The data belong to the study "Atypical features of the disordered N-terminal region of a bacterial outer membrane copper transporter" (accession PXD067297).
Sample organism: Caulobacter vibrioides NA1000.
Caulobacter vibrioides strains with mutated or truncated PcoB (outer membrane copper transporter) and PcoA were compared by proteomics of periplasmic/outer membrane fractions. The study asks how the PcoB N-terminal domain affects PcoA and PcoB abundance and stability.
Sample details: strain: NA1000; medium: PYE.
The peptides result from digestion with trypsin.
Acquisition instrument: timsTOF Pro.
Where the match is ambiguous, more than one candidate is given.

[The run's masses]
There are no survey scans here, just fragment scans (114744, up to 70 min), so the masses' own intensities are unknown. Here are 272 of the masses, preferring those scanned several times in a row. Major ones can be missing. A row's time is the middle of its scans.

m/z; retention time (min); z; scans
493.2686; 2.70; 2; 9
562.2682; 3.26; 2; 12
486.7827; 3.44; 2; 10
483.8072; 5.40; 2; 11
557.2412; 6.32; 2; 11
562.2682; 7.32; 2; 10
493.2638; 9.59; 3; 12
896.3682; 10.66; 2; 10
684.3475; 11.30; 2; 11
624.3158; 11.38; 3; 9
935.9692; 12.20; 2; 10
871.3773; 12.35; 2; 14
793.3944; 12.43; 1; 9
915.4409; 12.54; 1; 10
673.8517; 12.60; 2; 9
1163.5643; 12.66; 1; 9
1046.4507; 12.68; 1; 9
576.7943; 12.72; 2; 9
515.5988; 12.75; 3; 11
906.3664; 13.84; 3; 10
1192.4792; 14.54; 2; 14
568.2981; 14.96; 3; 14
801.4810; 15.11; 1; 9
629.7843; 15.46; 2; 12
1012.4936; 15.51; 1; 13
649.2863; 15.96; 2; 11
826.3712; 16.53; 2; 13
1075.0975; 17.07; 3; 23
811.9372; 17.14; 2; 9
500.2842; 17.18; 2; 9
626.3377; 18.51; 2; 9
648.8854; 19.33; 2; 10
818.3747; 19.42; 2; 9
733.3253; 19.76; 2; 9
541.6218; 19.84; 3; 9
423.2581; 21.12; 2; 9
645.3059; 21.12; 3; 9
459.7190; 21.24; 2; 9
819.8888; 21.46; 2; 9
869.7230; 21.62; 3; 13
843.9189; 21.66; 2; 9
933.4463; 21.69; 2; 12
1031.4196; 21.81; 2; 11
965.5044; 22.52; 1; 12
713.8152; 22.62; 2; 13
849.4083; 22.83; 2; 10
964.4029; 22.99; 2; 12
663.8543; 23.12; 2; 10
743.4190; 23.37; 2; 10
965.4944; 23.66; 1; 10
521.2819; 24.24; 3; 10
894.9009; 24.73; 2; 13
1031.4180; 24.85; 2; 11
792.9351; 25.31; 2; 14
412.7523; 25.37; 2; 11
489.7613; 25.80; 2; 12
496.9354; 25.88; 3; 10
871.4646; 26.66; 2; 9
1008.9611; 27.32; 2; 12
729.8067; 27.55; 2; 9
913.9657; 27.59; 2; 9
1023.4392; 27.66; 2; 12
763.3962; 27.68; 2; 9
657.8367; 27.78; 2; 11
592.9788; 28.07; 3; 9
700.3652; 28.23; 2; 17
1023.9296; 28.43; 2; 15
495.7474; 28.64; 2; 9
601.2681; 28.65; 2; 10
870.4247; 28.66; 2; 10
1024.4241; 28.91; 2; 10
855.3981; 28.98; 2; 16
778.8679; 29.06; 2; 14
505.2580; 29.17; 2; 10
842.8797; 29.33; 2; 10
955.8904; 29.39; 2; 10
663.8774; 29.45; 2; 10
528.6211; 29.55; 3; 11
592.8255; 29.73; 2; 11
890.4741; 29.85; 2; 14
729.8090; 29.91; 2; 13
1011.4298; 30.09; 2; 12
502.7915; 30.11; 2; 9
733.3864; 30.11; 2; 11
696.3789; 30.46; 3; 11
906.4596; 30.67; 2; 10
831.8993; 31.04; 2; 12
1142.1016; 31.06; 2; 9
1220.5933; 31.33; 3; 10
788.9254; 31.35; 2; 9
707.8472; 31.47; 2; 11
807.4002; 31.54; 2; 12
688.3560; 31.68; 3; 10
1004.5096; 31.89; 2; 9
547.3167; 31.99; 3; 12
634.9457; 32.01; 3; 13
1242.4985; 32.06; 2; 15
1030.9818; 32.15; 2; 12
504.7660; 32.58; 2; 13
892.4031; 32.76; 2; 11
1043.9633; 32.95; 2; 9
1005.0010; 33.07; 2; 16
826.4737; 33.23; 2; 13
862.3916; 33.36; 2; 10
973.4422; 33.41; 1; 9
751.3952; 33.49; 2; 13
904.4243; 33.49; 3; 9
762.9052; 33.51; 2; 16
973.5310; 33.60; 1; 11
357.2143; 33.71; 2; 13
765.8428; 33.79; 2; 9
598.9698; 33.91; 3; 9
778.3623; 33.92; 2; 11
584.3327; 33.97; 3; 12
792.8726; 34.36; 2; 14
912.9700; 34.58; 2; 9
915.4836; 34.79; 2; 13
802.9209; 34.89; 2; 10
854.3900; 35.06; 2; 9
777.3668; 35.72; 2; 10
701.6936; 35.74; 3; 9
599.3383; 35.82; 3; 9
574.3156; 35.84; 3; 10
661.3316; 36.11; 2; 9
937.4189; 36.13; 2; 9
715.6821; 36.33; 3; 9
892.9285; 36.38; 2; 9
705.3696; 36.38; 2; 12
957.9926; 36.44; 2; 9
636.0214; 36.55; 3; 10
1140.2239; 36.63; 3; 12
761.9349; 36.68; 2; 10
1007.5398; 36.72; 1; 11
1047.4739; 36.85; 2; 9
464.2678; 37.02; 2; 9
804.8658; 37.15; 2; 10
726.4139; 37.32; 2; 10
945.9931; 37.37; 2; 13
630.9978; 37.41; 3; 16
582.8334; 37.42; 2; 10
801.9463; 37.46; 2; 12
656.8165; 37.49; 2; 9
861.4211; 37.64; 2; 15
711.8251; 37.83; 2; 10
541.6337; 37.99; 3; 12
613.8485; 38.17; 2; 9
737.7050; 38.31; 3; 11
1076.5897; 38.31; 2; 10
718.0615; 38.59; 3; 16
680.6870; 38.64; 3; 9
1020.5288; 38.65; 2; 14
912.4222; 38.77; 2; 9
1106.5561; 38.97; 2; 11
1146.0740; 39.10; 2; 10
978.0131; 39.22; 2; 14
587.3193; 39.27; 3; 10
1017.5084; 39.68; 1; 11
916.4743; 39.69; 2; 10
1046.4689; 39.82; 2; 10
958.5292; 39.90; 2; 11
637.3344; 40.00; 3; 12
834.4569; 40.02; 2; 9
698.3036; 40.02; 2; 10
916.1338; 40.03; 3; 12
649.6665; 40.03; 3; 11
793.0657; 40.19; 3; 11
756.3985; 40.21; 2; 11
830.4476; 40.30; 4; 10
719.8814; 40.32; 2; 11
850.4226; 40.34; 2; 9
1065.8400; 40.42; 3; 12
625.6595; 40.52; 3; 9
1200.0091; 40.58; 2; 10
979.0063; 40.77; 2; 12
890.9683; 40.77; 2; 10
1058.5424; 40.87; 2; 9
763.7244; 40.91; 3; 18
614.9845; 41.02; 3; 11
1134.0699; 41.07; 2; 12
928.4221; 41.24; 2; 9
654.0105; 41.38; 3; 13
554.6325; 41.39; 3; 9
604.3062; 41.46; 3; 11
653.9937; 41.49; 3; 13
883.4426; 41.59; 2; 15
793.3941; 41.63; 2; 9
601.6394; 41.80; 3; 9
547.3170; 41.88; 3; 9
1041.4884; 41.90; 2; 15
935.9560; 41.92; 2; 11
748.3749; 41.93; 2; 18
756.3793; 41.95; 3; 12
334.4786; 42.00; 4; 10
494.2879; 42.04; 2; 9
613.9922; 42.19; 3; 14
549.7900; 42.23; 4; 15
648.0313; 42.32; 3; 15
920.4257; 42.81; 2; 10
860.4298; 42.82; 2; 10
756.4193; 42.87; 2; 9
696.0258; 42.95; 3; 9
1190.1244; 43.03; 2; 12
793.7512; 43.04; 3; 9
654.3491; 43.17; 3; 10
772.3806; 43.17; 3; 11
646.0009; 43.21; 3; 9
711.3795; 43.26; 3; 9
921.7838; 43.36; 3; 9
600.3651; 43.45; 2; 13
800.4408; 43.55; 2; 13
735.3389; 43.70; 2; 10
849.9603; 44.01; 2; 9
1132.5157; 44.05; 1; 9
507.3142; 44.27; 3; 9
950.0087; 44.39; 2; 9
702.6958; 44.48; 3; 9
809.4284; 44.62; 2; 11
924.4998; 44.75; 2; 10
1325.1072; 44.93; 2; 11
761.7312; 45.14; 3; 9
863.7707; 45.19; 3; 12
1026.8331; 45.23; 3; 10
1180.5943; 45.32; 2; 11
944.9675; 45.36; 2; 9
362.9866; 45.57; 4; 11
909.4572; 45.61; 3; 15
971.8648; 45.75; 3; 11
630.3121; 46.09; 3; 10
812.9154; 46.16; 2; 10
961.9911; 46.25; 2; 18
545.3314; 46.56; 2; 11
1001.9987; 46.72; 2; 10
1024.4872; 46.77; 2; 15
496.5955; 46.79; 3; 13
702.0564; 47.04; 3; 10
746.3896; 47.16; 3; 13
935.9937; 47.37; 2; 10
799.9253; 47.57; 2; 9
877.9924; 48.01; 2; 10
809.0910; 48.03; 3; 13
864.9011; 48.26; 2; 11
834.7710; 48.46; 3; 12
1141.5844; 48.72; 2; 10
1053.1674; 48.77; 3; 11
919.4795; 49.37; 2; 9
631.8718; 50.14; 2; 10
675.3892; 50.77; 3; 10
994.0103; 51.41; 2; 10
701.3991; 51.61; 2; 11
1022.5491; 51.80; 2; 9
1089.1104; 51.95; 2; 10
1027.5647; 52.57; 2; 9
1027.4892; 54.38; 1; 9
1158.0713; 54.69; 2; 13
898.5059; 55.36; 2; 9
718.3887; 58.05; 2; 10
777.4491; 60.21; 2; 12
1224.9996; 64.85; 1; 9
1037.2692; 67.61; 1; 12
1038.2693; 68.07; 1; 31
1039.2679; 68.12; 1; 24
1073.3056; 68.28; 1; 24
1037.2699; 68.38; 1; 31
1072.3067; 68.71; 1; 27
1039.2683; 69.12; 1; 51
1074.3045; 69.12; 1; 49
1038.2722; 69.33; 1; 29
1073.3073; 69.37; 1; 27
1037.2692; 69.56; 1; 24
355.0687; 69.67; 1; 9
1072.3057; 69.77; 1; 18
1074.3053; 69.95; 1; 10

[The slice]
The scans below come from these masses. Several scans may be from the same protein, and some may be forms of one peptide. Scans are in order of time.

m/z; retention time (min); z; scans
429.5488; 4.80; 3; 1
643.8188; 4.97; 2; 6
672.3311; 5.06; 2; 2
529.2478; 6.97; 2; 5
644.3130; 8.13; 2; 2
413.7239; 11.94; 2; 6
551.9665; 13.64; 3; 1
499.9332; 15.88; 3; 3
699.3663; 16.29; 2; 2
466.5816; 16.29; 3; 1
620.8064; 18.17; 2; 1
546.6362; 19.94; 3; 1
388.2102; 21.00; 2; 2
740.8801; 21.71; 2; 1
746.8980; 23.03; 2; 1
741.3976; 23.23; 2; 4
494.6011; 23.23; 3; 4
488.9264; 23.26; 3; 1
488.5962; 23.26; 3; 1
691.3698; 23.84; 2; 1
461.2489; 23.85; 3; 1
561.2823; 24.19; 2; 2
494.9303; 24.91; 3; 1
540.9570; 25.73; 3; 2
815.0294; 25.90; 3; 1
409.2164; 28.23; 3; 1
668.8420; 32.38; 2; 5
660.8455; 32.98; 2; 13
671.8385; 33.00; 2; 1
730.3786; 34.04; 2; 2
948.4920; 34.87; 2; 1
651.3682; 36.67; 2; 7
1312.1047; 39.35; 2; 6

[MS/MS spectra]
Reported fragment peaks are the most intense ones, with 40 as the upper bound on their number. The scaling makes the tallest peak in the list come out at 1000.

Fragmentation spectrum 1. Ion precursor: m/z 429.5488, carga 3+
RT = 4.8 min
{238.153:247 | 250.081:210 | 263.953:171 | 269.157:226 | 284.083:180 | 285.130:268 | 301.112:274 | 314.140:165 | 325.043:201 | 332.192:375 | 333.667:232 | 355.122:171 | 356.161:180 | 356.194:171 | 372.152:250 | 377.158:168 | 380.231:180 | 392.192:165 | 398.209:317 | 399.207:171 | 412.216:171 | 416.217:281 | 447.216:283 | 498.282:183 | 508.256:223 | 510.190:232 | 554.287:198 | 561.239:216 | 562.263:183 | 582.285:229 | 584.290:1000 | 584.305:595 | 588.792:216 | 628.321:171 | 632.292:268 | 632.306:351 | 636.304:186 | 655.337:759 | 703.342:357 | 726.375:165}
Call: TKGEPAAANDAKN (0.99)
Fragment ions: y12-18^2+ (584.290), b7 (655.337), b6 (584.305), y3 (332.192), y7 (703.342), y6 (632.306), b4-18 (398.209), y4 (447.216), b4 (416.217), int(AND) (301.112), int(AAND) (372.152), b3-18 (269.157), int(KGEP) (412.216), b8 (726.375)

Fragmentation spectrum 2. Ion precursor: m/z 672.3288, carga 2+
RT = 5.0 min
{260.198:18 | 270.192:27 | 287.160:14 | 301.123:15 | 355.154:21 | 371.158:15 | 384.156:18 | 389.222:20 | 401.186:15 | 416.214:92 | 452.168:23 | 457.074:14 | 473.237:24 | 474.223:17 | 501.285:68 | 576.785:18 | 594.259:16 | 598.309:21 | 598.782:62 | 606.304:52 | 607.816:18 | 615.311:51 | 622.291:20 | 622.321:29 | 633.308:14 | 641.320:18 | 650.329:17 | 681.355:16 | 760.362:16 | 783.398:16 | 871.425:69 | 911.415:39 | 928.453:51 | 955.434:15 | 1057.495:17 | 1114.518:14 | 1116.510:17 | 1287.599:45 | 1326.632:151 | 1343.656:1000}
Call: TKGEPAAANDAK[Carbamidomethyl]N (0.35)
Fragment ions: prec (1343.656), b4 (416.214), b12^2+ (606.304), y9 (928.453), y9-17 (911.415), y3 (389.222), y10 (1057.495), y7 (760.362), y11 (1114.518)

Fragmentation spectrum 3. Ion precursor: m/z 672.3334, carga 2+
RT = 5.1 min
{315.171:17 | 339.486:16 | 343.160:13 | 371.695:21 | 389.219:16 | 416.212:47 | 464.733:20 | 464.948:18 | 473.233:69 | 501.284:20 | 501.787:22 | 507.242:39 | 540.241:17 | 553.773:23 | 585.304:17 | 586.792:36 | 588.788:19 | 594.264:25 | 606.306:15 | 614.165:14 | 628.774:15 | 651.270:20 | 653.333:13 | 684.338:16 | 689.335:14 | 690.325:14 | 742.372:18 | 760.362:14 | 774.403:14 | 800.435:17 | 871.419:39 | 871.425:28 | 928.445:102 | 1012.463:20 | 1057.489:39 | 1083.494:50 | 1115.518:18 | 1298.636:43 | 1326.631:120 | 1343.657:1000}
Call: none found

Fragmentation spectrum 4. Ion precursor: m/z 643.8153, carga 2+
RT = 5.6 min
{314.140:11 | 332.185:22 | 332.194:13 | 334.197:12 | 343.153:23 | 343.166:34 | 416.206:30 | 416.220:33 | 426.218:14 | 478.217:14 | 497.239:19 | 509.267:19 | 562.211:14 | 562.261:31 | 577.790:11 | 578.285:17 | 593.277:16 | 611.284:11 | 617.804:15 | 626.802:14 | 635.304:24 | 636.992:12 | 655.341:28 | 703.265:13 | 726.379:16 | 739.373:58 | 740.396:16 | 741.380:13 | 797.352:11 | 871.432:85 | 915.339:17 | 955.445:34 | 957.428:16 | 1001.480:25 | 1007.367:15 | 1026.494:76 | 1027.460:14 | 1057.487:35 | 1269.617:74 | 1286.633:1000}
Same neutral mass as scan 1, at another charge. Recurring here: scan 1's b4, b7, b8 and y3.
Call: TKGEPAAANDAKN (0.90)
Fragment ions: prec (1286.633), y9 (871.432), b11 (1026.494), y11 (1057.487), y7-18^2+ (343.166), b10 (955.445), b4 (416.220), b7 (655.341), prec-17^2+ (635.304), b8 (726.379), y3 (332.194), b12^2+ (577.790)

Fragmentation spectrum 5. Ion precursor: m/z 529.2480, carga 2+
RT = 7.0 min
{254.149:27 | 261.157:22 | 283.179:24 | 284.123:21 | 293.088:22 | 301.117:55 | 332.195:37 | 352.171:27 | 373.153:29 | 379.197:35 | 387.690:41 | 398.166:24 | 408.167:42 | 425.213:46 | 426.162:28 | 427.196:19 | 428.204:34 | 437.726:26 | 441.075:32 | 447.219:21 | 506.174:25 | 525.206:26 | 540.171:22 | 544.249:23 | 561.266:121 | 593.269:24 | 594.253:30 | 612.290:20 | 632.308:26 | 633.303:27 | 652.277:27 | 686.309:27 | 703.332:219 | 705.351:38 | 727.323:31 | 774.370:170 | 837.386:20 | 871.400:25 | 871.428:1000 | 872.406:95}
Compared with scan 1, the neutral mass is about 229.14 Da lighter. Shared peaks include that scan's y3, y4, y6 and y7.
Call: GEPAAANDAKN (0.99)
Fragment ions: y9 (871.428), y7 (703.332), y8 (774.370), y5 (561.266), int(PAAAN) (425.213), y8^2+ (387.690), y3 (332.195), b7-17 (594.253), y7^2+ (352.171), y7-17 (686.309), y6 (632.308), b7-18 (593.269), y2 (261.157), b3 (284.123), y4 (447.219)

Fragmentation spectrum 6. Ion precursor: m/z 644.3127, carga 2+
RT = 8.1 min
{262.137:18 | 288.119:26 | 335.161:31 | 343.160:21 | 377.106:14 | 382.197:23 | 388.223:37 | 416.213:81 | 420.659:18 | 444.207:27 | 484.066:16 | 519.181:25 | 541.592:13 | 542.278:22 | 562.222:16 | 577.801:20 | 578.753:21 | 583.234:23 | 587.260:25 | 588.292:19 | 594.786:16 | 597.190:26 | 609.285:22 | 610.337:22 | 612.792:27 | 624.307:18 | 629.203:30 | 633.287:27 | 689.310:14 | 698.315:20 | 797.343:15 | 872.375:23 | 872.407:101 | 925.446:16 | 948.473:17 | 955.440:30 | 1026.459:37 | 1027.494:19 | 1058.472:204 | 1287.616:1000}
Compared with scan 4, this peptide measures about 0.99 Da heavier. Recurring here: scan 4's b4, b10 and b12^2+. Moved by the same mass: scan 4's y9 to 872.407, y11 to 1058.472.
Call: TKGEPAAANDAKN[Deamidated] (0.95)
Fragment ions: prec (1287.616), y11 (1058.472), y9 (872.407), b4 (416.213), b10 (955.440), y6 (633.287), b12^2+ (577.801), y2 (262.137)

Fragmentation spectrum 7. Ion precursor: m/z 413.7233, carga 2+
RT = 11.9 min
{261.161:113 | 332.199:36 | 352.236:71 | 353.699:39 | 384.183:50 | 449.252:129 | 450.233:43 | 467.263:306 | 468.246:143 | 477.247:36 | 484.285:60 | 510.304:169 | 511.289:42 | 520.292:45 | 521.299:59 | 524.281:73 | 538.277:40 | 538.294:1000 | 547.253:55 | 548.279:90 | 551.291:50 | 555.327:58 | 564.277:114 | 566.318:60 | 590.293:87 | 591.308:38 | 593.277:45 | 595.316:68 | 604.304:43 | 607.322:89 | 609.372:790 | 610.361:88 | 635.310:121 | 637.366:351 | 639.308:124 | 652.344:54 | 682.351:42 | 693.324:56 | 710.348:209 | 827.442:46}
Call: no reliable match

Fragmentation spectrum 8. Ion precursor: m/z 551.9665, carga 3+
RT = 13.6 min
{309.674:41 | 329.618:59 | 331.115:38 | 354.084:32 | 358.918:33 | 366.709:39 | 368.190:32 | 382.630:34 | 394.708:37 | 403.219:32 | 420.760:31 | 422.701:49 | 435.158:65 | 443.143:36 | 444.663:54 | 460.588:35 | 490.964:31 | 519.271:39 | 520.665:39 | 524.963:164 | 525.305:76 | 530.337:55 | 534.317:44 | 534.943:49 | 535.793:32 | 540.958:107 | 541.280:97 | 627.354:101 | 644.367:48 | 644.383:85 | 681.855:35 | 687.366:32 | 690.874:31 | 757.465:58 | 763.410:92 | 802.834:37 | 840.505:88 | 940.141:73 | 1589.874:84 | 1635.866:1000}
Call: QKEHLNM[Oxidation]LNNLKR (0.90)
Fragment ions: y5-17 (627.354), y12^2+ (763.410), y7-64 (840.505), y5 (644.383), y6 (757.465), y4 (530.337), b5-18^2+ (309.674), b3-18 (368.190)

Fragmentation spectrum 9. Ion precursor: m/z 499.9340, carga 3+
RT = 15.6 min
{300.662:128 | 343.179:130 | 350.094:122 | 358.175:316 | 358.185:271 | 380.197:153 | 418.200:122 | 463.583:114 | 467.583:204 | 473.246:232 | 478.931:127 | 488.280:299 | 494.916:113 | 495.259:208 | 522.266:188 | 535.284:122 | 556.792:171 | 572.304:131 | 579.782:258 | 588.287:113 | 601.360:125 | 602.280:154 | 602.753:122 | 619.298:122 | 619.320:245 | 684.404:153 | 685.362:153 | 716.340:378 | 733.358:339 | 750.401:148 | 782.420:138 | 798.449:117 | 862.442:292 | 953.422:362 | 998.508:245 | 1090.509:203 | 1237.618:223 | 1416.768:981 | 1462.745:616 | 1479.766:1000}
Compared with scan 8, the neutral mass is about 156.10 Da lighter. Moved by the same mass, divided by the ion's charge: that scan's y5 to 488.280 (y4 here), y6 to 601.360 (y5 here), y12^2+ to 685.362 (y11^2+ here).
Call: QKEHLNM[Oxidation]LNNLK (0.99)
Fragment ions: b6-17 (733.358), y4 (488.280), y7 (862.442), b5-17 (619.320), y9^2+ (556.792), y6-64 (684.404), y11^2+ (685.362), y5 (601.360)

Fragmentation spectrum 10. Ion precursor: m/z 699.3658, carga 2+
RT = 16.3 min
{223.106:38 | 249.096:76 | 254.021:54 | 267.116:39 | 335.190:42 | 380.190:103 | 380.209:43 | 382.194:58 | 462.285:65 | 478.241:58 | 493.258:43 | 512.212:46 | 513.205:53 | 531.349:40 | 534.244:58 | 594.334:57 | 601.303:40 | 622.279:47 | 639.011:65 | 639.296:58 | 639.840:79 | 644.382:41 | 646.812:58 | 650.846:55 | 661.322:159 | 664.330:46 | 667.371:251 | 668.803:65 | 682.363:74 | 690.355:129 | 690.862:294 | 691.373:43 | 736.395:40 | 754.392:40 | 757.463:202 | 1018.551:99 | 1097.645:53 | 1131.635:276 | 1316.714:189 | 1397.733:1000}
Call: EHLNM[Oxidation]LNNLKR (0.90)
Fragment ions: prec (1397.733), prec-17^2+ (690.862), y9 (1131.635), prec-64^2+ (667.371), y6 (757.463), prec-18^2+ (690.355), b3 (380.190), y8 (1018.551), b2-18 (249.096), y5 (644.382)

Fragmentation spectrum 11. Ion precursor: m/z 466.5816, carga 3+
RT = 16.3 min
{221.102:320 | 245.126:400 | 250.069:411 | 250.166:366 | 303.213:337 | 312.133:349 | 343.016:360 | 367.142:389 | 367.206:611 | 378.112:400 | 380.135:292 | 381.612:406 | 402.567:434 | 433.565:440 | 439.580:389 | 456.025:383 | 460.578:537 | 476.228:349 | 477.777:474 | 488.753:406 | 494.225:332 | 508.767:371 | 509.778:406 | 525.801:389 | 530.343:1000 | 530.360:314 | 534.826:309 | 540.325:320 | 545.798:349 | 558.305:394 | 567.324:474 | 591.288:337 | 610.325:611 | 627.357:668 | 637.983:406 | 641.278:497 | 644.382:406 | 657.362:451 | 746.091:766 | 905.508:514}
Call: EHLNM[Oxidation]LNNLKR (0.99)
Fragment ions: y4 (530.343), y5-17 (627.357), prec-18^3+ (460.578), b5 (641.278), y8-64^2+ (477.777), y8^2+ (509.778), y5 (644.382), b5-18^2+ (312.133), b4-18 (476.228), y2 (303.213)

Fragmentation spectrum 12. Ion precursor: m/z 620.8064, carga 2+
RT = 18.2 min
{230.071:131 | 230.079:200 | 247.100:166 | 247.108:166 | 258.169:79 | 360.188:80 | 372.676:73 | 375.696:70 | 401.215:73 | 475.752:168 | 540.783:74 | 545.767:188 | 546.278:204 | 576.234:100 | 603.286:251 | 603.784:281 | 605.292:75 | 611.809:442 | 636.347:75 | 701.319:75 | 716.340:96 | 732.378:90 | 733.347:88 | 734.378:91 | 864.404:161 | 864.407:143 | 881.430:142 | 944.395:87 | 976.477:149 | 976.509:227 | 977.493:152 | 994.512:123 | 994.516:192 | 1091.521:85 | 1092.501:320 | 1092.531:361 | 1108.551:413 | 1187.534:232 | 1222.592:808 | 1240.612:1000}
Call: QKEHLNMLNN (0.99)
Fragment ions: prec (1240.612), prec-18^2+ (611.809), b9 (1108.551), b8-18 (976.509), b9-17^2+ (546.278), y2-17 (230.079), b9-18^2+ (545.767), y2 (247.100), b7-17 (864.404), b8-17 (977.493), b7 (881.430), b8 (994.512), b6-18 (732.378), b9-17 (1091.521), y3 (360.188), b5 (636.347), y6-17 (701.319), b6^2+ (375.696)

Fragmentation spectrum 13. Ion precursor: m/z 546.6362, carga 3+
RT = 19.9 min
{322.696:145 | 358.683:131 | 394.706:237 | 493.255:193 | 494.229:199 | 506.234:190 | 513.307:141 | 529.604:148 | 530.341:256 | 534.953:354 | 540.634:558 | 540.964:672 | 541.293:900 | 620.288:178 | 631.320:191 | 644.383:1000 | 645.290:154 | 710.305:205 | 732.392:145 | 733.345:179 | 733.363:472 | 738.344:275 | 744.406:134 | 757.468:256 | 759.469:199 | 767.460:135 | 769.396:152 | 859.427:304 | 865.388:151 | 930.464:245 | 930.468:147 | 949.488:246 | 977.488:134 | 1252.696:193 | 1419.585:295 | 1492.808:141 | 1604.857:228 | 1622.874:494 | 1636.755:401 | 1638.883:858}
Against scan 8, this peptide measures about 15.99 Da lighter. Recurring here: that scan's y4, y5 and y6.
Call: QKEHLNMLNNLKR (0.90)
Fragment ions: y5 (644.383), prec-17^3+ 13C (541.293), prec-17^3+ (540.964), prec-18^3+ (540.634), b6-17 (733.363), y4 (530.341), y6 (757.468), y10 (1252.696), b4-17 (506.234), y5^2+ (322.696), b12^2+ (732.392), y12-17 (1492.808), b8-17 (977.488)

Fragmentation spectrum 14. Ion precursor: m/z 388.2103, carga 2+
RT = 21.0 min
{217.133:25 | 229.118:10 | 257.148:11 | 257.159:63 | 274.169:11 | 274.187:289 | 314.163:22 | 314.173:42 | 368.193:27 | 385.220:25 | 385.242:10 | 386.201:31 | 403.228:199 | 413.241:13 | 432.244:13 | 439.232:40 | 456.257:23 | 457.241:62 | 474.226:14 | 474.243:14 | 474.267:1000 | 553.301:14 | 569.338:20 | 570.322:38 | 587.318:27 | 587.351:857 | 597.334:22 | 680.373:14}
Call: GMIAEVR (0.99)
Fragment ions: y4 (474.267), y5 (587.351), y2 (274.187), y3 (403.228), y2-17 (257.159), y4-17 (457.241), int(IAE) (314.173), y5-17 (570.322), y3-17 (386.201), y3-18 (385.220), y4-18 (456.257), y5-18 (569.338), int(IAEV) (413.241), int(EV) (229.118)

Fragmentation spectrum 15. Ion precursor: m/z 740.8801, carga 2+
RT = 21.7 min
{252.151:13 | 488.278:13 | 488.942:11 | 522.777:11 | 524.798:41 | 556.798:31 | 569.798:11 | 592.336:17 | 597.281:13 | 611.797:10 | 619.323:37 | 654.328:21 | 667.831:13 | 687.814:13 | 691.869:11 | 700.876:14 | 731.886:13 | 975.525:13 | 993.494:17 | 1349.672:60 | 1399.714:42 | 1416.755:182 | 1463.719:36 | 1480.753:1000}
Call: [Gln->pyro-Glu]-QKEHLNM[Oxidation]LNNLK (0.90)
Fragment ions: prec (1480.753), y9-64^2+ (524.798), b5 (619.323), y9^2+ (556.798), b8 (993.494), prec-18^2+ (731.886), b11^2+ (667.831), y4 (488.278), y8 (975.525)

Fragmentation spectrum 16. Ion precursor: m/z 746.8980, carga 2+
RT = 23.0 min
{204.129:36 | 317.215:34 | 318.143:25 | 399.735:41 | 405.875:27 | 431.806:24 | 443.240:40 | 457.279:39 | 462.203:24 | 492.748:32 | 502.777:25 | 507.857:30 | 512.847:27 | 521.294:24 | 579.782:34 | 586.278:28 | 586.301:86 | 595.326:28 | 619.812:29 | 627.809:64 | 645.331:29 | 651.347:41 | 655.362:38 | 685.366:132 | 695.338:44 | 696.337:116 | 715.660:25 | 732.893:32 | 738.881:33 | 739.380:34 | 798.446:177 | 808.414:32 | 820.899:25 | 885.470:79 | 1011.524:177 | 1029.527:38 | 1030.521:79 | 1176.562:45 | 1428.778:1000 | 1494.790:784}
Call: RNDTVVLSSGM[Oxidation]IGK (0.90)
Fragment ions: b7 (798.446), b10-18 (1011.524), b6 (685.366), b5 (586.301), b8 (885.470), b11 (1176.562), y7 (695.338), b8^2+ (443.240), y5-64 (457.279), b10 (1029.527), y3 (317.215), b11-18^2+ (579.782), y8 (808.414), b12^2+ (645.331)

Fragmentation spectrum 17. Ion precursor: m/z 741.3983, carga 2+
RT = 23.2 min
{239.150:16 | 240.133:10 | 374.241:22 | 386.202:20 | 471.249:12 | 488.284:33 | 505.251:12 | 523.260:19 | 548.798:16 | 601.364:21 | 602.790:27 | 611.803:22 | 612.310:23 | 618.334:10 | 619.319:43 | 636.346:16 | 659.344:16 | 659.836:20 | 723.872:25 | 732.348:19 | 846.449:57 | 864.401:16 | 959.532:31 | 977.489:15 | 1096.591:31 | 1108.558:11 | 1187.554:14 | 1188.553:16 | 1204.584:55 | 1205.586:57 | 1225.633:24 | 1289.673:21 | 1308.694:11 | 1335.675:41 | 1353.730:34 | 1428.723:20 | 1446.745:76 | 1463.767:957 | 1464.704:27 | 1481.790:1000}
Relative to scan 9, this peptide measures about 16.00 Da lighter. Recurring here: scan 9's y4 and y5. Shifted by that mass, divided by the ion's charge: scan 9's y7 to 846.449, y9^2+ to 548.798.
Call: QKEHLNMLNNLK (0.99)
Fragment ions: prec (1481.790), y7 (846.449), b10-18 13C (1205.586), b10-18 (1204.584), b5-17 (619.319), b11 (1335.675), y11 (1353.730), y4 (488.284), y8 (959.532), y9 (1096.591), b10-18^2+ (602.790), y10 (1225.633), b10^2+ 13C (612.310), b10^2+ (611.803), y3 (374.241), y5 (601.364), b3 (386.202), b11-17^2+ (659.836), b4 (523.260), b11-18^2+ (659.344), y9^2+ (548.798), b5 (636.346), b7-17 (864.401), b2-18 (239.150), b8-17 (977.489), b4-18 (505.251), y4-17 (471.249), b9 (1108.558), b5-18 (618.334), b2-17 (240.133)

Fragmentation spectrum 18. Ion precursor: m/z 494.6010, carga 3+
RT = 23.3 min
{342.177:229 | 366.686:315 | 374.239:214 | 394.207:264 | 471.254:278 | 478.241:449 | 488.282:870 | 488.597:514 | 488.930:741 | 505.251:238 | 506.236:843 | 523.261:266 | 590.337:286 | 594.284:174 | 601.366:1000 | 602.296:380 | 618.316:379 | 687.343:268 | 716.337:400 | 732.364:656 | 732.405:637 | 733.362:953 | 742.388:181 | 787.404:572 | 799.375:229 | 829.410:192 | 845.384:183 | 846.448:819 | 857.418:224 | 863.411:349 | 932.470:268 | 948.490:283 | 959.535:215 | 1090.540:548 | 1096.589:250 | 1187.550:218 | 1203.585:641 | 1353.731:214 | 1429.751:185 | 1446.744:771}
Same neutral mass as scan 17, at another charge and at about the same time. Shared peaks include scan 17's b4, y3, y4, y5, y7, y8, y9 and y11.
Call: QKEHLNMLNNLK (0.99)
Fragment ions: y5 (601.366), b6-17 (733.362), y4 (488.282), b4-17 (506.236), y7 (846.448), prec-17^3+ (488.930), y6 (732.405), b9-18 (1090.540), prec-18^3+ (488.597), b7-18 (863.411), y4-17 (471.254), b4 (523.261), y9 (1096.589), b4-18 (505.251), int(LNN) (342.177), y8 (959.535), y3 (374.239), y11 (1353.731)

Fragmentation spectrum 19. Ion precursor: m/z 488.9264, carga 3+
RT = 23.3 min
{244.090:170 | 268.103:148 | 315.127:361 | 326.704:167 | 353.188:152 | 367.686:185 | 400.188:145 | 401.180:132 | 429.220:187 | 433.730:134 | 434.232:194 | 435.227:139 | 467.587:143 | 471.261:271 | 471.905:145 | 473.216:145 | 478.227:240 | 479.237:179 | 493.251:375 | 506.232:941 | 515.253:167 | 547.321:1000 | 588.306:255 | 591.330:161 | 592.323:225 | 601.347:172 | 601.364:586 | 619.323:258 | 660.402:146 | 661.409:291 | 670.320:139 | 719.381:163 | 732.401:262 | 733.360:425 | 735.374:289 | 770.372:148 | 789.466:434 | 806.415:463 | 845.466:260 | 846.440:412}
Compared with scan 18, the neutral mass is about 17.02 Da lighter. The peaks in common include scan 18's y5, y6 and y7. Moved by the same mass: that scan's b4 to 506.232.
Call: [Gln->pyro-Glu]-QKEHLNMLNNLK (0.90)
Fragment ions: b4 (506.232), y5 (601.364), b6 (733.360), y7 (846.440), y4-17 (471.261), y6 (732.401), b5 (619.323), int(NMLN) (473.216)
Further peaks fit a co-eluting peptide: DAGAIIASTR [z=2] - b3 (244.090), b4 (315.127), y4 (434.232), y5 (547.321), y6 (660.402)

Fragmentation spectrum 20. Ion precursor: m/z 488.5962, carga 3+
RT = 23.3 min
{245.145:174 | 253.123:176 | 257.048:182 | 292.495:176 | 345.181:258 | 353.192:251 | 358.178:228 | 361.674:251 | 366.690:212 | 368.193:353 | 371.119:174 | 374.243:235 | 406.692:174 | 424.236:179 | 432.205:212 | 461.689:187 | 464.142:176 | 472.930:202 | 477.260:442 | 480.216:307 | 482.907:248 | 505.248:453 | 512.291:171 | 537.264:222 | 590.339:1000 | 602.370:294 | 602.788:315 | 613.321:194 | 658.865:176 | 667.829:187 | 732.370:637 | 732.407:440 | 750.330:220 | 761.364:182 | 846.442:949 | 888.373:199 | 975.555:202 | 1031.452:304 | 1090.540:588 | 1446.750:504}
Against scan 18, this peptide measures about 18.01 Da lighter. The peaks in common include scan 18's y3, y6 and y7. Shifted by that mass: that scan's b4 to 505.248.
Call: QKE[Dehydrated]HLNMLNNLK (0.80)
Fragment ions: y7 (846.442), b6 (732.370), b9 (1090.540), b4 (505.248), y6 (732.407), b3 (368.193), b10^2+ (602.788), y3 (374.243), b6-17^2+ (358.178), b9-17^2+ (537.264), b6^2+ (366.690), b7^2+ (432.205), b4^2+ (253.123)

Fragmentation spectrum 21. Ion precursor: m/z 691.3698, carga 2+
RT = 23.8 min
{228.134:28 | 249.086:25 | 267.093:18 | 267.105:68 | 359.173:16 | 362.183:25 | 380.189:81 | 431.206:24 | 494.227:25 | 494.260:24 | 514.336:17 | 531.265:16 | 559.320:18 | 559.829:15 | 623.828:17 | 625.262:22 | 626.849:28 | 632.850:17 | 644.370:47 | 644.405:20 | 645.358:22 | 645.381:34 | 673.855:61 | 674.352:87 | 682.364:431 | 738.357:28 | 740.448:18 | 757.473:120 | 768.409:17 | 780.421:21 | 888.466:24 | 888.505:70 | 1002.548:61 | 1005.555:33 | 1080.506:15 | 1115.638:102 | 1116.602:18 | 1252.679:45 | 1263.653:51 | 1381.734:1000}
Relative to scan 10, this peptide measures about 15.99 Da lighter. The peaks in common include scan 10's b3 and y6. Shifted by that mass: scan 10's y8 to 1002.548, y9 to 1115.638.
Call: EHLNMLNNLKR (0.99)
Fragment ions: prec (1381.734), prec-18^2+ (682.364), y6 (757.473), y9 (1115.638), b3 (380.189), y7 (888.505), b2 (267.105), y8 (1002.548), y10 (1252.679), y10^2+ (626.849), b6 (738.357), b4 (494.227), b3-18 (362.183), y6-17 (740.448), b9-18^2+ (531.265), int(LNM) (359.173)

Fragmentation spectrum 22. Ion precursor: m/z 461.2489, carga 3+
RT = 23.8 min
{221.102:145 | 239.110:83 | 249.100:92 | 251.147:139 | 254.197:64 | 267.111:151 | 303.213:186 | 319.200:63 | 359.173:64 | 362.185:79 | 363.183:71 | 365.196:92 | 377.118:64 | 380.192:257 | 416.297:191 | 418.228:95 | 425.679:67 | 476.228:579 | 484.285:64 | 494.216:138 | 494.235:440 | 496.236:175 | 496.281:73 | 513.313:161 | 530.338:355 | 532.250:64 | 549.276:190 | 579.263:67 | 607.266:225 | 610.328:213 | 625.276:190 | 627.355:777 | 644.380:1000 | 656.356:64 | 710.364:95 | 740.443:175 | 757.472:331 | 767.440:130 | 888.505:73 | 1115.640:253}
Same neutral mass as scan 21, at another charge and at about the same time. Recurring here: that scan's b2, b3, b4, y6, y7 and y9.
Call: EHLNMLNNLKR (0.99)
Fragment ions: y5 (644.380), y5-17 (627.355), b4-18 (476.228), b4 (494.235), y4 (530.338), y6 (757.472), b3 (380.192), y9 (1115.640), b5-18 (607.266), y3 (416.297), b5 (625.276), y2 (303.213), int(HLNM) (496.236), y6-17 (740.443), y4-17 (513.313), b2 (267.111), b2-18 (249.100), a2 (239.110), b3-18 (362.185), y7 (888.505), int(LNM) (359.173)

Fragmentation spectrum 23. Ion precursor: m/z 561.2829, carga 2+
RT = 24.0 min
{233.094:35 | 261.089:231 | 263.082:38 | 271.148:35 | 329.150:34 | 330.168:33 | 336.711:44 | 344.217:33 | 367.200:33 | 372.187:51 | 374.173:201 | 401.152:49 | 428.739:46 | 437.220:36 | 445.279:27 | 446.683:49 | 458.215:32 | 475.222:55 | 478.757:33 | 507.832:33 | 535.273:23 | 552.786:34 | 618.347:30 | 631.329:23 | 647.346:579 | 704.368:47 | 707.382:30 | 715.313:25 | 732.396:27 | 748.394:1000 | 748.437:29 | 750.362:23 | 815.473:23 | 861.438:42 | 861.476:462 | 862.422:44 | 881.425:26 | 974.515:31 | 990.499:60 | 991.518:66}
Call: MEITSSNLAR (0.65)
Fragment ions: y7 (748.394), y6 (647.346), y8 (861.476), b2 (261.089), b3 (374.173), b4 (475.222), a2 (233.094)

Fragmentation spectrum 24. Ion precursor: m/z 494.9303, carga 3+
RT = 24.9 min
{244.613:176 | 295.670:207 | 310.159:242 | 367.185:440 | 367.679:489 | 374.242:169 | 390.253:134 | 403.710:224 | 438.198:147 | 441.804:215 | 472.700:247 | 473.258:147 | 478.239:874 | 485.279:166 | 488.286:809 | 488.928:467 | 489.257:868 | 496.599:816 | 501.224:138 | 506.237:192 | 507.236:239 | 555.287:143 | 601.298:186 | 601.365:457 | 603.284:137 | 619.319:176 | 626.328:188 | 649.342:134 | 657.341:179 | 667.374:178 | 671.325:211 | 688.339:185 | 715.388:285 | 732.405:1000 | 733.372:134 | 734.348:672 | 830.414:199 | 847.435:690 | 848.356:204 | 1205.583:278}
Relative to scan 17, this peptide measures about 0.99 Da heavier. Recurring here: scan 17's y3, y4 and y5. Shifted by that mass: scan 17's y7 to 847.435.
Call: QKEHLN[Deamidated]MLNNLK (0.90)
Fragment ions: y6 (732.405), prec-17^3+ (489.257), y4 (488.286), y7 (847.435), b6-17 (734.348), b6-17^2+ (367.679), prec-18^3+ (488.928), y5 (601.365), b6-18^2+ (367.185), y6-17 (715.388), b10-18 (1205.583), b5-17^2+ (310.159), y7-17 (830.414), b4-17 (506.237), b5-17 (619.319), y3 (374.242), b10-18^2+ (603.284), b6-18 (733.372)

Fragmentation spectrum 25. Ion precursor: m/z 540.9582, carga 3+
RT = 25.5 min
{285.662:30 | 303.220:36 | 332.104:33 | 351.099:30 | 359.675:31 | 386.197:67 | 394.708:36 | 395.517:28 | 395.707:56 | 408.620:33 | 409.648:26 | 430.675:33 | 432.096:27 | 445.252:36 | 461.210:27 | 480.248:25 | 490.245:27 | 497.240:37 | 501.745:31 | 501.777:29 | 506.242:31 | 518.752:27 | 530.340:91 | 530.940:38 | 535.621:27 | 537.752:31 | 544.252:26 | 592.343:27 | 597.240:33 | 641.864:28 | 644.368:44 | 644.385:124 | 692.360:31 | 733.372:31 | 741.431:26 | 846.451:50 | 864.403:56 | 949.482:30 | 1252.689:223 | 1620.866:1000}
Against scan 13, the neutral mass is about 17.03 Da lighter. Recurring here: scan 13's y4, y5 and y10.
Call: [Gln->pyro-Glu]-QKEHLNMLNNLKR (0.99)
Fragment ions: prec (1620.866), y10 (1252.689), y5 (644.385), y4 (530.340), b7 (864.403), y2 (303.220), b4 (506.242), b9-17^2+ (537.752), b6 (733.372), y8^2+ (501.777), b8-18^2+ (480.248)

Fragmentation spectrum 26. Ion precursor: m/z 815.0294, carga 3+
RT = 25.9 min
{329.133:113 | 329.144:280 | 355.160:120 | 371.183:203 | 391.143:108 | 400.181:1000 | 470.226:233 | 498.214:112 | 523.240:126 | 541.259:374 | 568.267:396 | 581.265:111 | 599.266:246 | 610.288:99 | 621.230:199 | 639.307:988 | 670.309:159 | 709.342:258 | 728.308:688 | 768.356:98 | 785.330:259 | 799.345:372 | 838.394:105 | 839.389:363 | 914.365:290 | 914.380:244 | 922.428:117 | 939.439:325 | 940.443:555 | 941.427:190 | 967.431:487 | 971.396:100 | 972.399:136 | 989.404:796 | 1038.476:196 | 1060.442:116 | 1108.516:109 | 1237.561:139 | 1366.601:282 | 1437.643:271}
Call: no peptide assigned

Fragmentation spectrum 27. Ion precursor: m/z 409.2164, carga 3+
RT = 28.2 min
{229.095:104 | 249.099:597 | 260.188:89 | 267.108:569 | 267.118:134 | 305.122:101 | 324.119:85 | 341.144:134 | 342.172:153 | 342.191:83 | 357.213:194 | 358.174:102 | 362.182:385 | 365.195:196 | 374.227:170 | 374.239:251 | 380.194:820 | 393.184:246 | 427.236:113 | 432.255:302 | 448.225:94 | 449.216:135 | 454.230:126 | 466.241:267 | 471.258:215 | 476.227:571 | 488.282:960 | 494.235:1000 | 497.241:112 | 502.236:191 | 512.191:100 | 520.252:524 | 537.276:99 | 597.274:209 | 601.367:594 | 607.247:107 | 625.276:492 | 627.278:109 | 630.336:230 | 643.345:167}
Compared with scan 22, the neutral mass is about 156.10 Da lighter. Recurring here: that scan's b2, b3, b4 and b5. Moved by the same mass: scan 22's y4 to 374.239 (y3 here), y5 to 488.282 (y4 here), y6 to 601.367 (y5 here).
Call: EHLNMLNNLK (0.99)
Fragment ions: b4 (494.235), y4 (488.282), b3 (380.194), b2-18 (249.099), y5 (601.367), b4-18 (476.227), b2 (267.108), b5 (625.276), b3-18 (362.182), a4 (466.241), y3 (374.239), y4-17 (471.258), int(HLN) (365.195), y3-17 (357.213), int(NN) (229.095)

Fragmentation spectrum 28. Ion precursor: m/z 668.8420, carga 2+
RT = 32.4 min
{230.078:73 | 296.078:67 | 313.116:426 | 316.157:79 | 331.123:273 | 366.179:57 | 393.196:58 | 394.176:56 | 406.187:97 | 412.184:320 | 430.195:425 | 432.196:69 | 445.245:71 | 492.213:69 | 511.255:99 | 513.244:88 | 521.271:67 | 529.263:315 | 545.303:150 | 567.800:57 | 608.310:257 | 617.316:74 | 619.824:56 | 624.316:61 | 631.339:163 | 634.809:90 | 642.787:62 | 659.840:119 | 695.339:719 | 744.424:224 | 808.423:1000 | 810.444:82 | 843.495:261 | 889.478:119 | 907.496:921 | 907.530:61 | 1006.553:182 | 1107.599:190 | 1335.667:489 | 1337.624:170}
Relative to scan 16, the neutral mass is about 156.11 Da lighter. Recurring here: scan 16's y7 and y8. Moved by the same mass: that scan's b5 to 430.195 (b4 here), b6 to 529.263 (b5 here).
Call: NDTVVLSSGM[Oxidation]IGK (0.99)
Fragment ions: y8 (808.423), y9 (907.496), y7 (695.339), b3-18 (313.116), b4 (430.195), b4-18 (412.184), b5 (529.263), b3 (331.123), y9-64 (843.495), y6 (608.310), y8-64 (744.424), y11 (1107.599), y10 (1006.553), y7-64 (631.339), y11-18^2+ (545.303), prec-18^2+ (659.840), y9-18 (889.478), b5-18 (511.255), b2 (230.078), y9-18^2+ (445.245), y5 (521.271)

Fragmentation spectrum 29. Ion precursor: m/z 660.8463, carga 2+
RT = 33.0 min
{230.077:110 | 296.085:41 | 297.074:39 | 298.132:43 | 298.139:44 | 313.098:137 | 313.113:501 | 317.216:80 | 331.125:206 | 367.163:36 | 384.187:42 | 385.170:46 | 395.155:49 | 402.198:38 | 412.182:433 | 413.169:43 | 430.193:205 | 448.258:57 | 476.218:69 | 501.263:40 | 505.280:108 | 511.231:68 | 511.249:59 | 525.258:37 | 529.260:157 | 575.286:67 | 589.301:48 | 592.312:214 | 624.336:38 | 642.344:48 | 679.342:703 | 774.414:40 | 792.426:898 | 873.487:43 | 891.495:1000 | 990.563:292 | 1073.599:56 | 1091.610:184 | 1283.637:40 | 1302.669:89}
Against scan 28, the neutral mass is about 15.99 Da lighter. The peaks in common include scan 28's b2, b3, b4 and b5. Moved by the same mass: that scan's y5 to 505.280, y6 to 592.312, y7 to 679.342, y8 to 792.426, y9 to 891.495.
Call: NDTVVLSSGMIGK (0.99)
Fragment ions: y9 (891.495), y8 (792.426), y7 (679.342), b3-18 (313.113), b4-18 (412.182), y10 (990.563), y6 (592.312), b3 (331.125), b4 (430.193), y11 (1091.610), b5 (529.260), b2 (230.077), y5 (505.280), y3 (317.216), y6-17 (575.286), b5-18 (511.249), y4 (448.258), y11-18 (1073.599), b6 (642.344), b4-17 (413.169), y9-18 (873.487), a5 (501.263), y8-18 (774.414), b6-18 (624.336), a4 (402.198)

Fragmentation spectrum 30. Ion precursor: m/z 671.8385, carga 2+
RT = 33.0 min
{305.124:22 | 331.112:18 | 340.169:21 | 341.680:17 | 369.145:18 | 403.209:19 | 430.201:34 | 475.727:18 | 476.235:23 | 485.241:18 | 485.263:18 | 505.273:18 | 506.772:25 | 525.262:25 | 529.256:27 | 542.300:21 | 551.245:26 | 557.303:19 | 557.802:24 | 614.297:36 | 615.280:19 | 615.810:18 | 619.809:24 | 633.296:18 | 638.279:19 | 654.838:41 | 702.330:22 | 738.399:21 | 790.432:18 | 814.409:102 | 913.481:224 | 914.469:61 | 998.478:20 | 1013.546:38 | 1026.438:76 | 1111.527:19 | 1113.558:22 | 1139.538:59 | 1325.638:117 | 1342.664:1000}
Call: unidentified

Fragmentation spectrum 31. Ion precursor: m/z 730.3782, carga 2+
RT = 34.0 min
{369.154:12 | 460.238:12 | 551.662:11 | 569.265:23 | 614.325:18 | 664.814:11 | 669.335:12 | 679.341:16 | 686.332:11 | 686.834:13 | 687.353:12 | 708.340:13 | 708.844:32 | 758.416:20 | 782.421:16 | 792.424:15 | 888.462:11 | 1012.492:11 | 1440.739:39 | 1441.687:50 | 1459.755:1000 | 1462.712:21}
Call: RN[Ammonia-loss]DTVVLSSGMIGK (0.35)
Fragment ions: prec (1459.755), b5 (569.265), y7 (679.341), y8 (792.424), b3 (369.154), b10 (1012.492)

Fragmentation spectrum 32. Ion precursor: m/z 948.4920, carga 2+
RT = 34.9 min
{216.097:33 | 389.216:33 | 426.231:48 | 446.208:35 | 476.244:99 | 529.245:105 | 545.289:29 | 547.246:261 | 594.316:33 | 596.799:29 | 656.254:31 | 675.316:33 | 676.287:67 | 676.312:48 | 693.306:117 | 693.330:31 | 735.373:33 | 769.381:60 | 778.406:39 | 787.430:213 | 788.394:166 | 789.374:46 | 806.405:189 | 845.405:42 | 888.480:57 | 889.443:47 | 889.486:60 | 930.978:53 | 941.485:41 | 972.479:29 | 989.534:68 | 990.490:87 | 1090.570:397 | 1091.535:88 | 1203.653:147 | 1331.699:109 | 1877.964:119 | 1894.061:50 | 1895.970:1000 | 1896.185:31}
Call: none found

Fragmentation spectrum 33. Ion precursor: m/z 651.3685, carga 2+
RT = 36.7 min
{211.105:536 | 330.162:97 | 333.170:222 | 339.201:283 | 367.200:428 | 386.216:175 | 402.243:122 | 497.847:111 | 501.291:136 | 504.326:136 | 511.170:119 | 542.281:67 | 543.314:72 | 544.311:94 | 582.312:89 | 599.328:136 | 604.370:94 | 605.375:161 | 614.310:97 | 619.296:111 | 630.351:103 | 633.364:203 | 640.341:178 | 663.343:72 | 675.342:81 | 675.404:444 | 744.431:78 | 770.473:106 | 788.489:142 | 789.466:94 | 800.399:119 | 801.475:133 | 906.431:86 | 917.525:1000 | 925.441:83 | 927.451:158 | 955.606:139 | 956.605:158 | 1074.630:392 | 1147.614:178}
Call: EVGVEIATGVTVK (0.90)
Fragment ions: y9 (917.525), b2-18 (211.105), y7 (675.404), b4-18 (367.200), y8 (788.489), y8-18 (770.473), y6 (604.370)

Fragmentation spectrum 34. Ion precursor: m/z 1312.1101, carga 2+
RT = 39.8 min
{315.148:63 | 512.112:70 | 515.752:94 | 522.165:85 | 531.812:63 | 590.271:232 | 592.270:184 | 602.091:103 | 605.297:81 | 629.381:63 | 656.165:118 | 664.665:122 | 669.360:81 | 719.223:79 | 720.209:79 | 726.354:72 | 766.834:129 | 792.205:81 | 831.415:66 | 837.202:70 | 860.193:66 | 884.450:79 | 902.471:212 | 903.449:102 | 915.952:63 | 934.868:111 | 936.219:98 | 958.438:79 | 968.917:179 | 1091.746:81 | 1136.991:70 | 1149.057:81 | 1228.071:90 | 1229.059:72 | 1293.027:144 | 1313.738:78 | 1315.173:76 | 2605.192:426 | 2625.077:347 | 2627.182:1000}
Call: no reliable match

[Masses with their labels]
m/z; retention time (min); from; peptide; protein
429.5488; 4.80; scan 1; TKGEPAAANDAKN; Sec translocon accessory complex subunit YajC (A0A0H3CB17)
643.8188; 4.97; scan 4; TKGEPAAANDAKN; Sec translocon accessory complex subunit YajC (A0A0H3CB17)
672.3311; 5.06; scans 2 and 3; TKGEPAAANDAK[Carbamidomethyl]N (only a guess); Sec translocon accessory complex subunit YajC (A0A0H3CB17), if the peptide is right
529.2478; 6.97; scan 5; GEPAAANDAKN; Sec translocon accessory complex subunit YajC (A0A0H3CB17)
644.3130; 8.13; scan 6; TKGEPAAANDAKN[Deamidated]; Sec translocon accessory complex subunit YajC (A0A0H3CB17)
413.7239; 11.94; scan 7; unknown; -
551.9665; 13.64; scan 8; QKEHLNM[Oxidation]LNNLKR; Sec translocon accessory complex subunit YajC (A0A0H3CB17)
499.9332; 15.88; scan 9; QKEHLNM[Oxidation]LNNLK; Sec translocon accessory complex subunit YajC (A0A0H3CB17)
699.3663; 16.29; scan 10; EHLNM[Oxidation]LNNLKR; Sec translocon accessory complex subunit YajC (A0A0H3CB17)
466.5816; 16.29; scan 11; EHLNM[Oxidation]LNNLKR; Sec translocon accessory complex subunit YajC (A0A0H3CB17)
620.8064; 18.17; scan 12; QKEHLNMLNN; Sec translocon accessory complex subunit YajC (A0A0H3CB17)
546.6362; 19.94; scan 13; QKEHLNMLNNLKR; Sec translocon accessory complex subunit YajC (A0A0H3CB17)
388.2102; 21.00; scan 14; GMIAEVR; Sec translocon accessory complex subunit YajC (A0A0H3CB17)
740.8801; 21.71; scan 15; [Gln->pyro-Glu]-QKEHLNM[Oxidation]LNNLK; Sec translocon accessory complex subunit YajC (A0A0H3CB17)
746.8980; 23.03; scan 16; RNDTVVLSSGM[Oxidation]IGK; Sec translocon accessory complex subunit YajC (A0A0H3CB17)
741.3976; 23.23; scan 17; QKEHLNMLNNLK; Sec translocon accessory complex subunit YajC (A0A0H3CB17)
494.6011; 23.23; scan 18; QKEHLNMLNNLK; Sec translocon accessory complex subunit YajC (A0A0H3CB17)
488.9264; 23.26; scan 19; [Gln->pyro-Glu]-QKEHLNMLNNLK; Sec translocon accessory complex subunit YajC (A0A0H3CB17)
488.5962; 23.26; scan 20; QKE[Dehydrated]HLNMLNNLK (uncertain); Sec translocon accessory complex subunit YajC (A0A0H3CB17), if the peptide is right
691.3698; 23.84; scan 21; EHLNMLNNLKR; Sec translocon accessory complex subunit YajC (A0A0H3CB17)
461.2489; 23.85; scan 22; EHLNMLNNLKR; Sec translocon accessory complex subunit YajC (A0A0H3CB17)
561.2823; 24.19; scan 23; MEITSSNLAR (uncertain); Nickel-responsive regulator NikR (A0A0H3C7P4), if the peptide is right
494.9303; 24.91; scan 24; QKEHLN[Deamidated]MLNNLK; Sec translocon accessory complex subunit YajC (A0A0H3CB17)
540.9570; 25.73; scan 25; [Gln->pyro-Glu]-QKEHLNMLNNLKR; Sec translocon accessory complex subunit YajC (A0A0H3CB17)
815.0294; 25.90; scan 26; unknown; -
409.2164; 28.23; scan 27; EHLNMLNNLK; Sec translocon accessory complex subunit YajC (A0A0H3CB17)
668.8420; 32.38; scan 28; NDTVVLSSGM[Oxidation]IGK; Sec translocon accessory complex subunit YajC (A0A0H3CB17)
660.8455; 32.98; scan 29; NDTVVLSSGMIGK; Sec translocon accessory complex subunit YajC (A0A0H3CB17)
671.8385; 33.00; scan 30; unknown; -
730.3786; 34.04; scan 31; RN[Ammonia-loss]DTVVLSSGMIGK (only a guess); Sec translocon accessory complex subunit YajC (A0A0H3CB17), if the peptide is right
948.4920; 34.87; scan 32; unknown; -
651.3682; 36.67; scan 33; EVGVEIATGVTVK; Sec translocon accessory complex subunit YajC (A0A0H3CB17)
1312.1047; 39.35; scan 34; unknown; -

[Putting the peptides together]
- Scans 1, 4, 5, 6, 8, 9, 10, 11, 12, 13, 14, 15, 16, 17, 18, 19, 21, 22, 24, 25, 27, 28, 29 and 33: 11 peptides of Sec translocon accessory complex subunit YajC (CCNA_02071, A0A0H3CB17). These scans cover residues 35-60, 68-80 and 84-103 of its 103 residues. Scans 2, 20 and 31 may belong here too.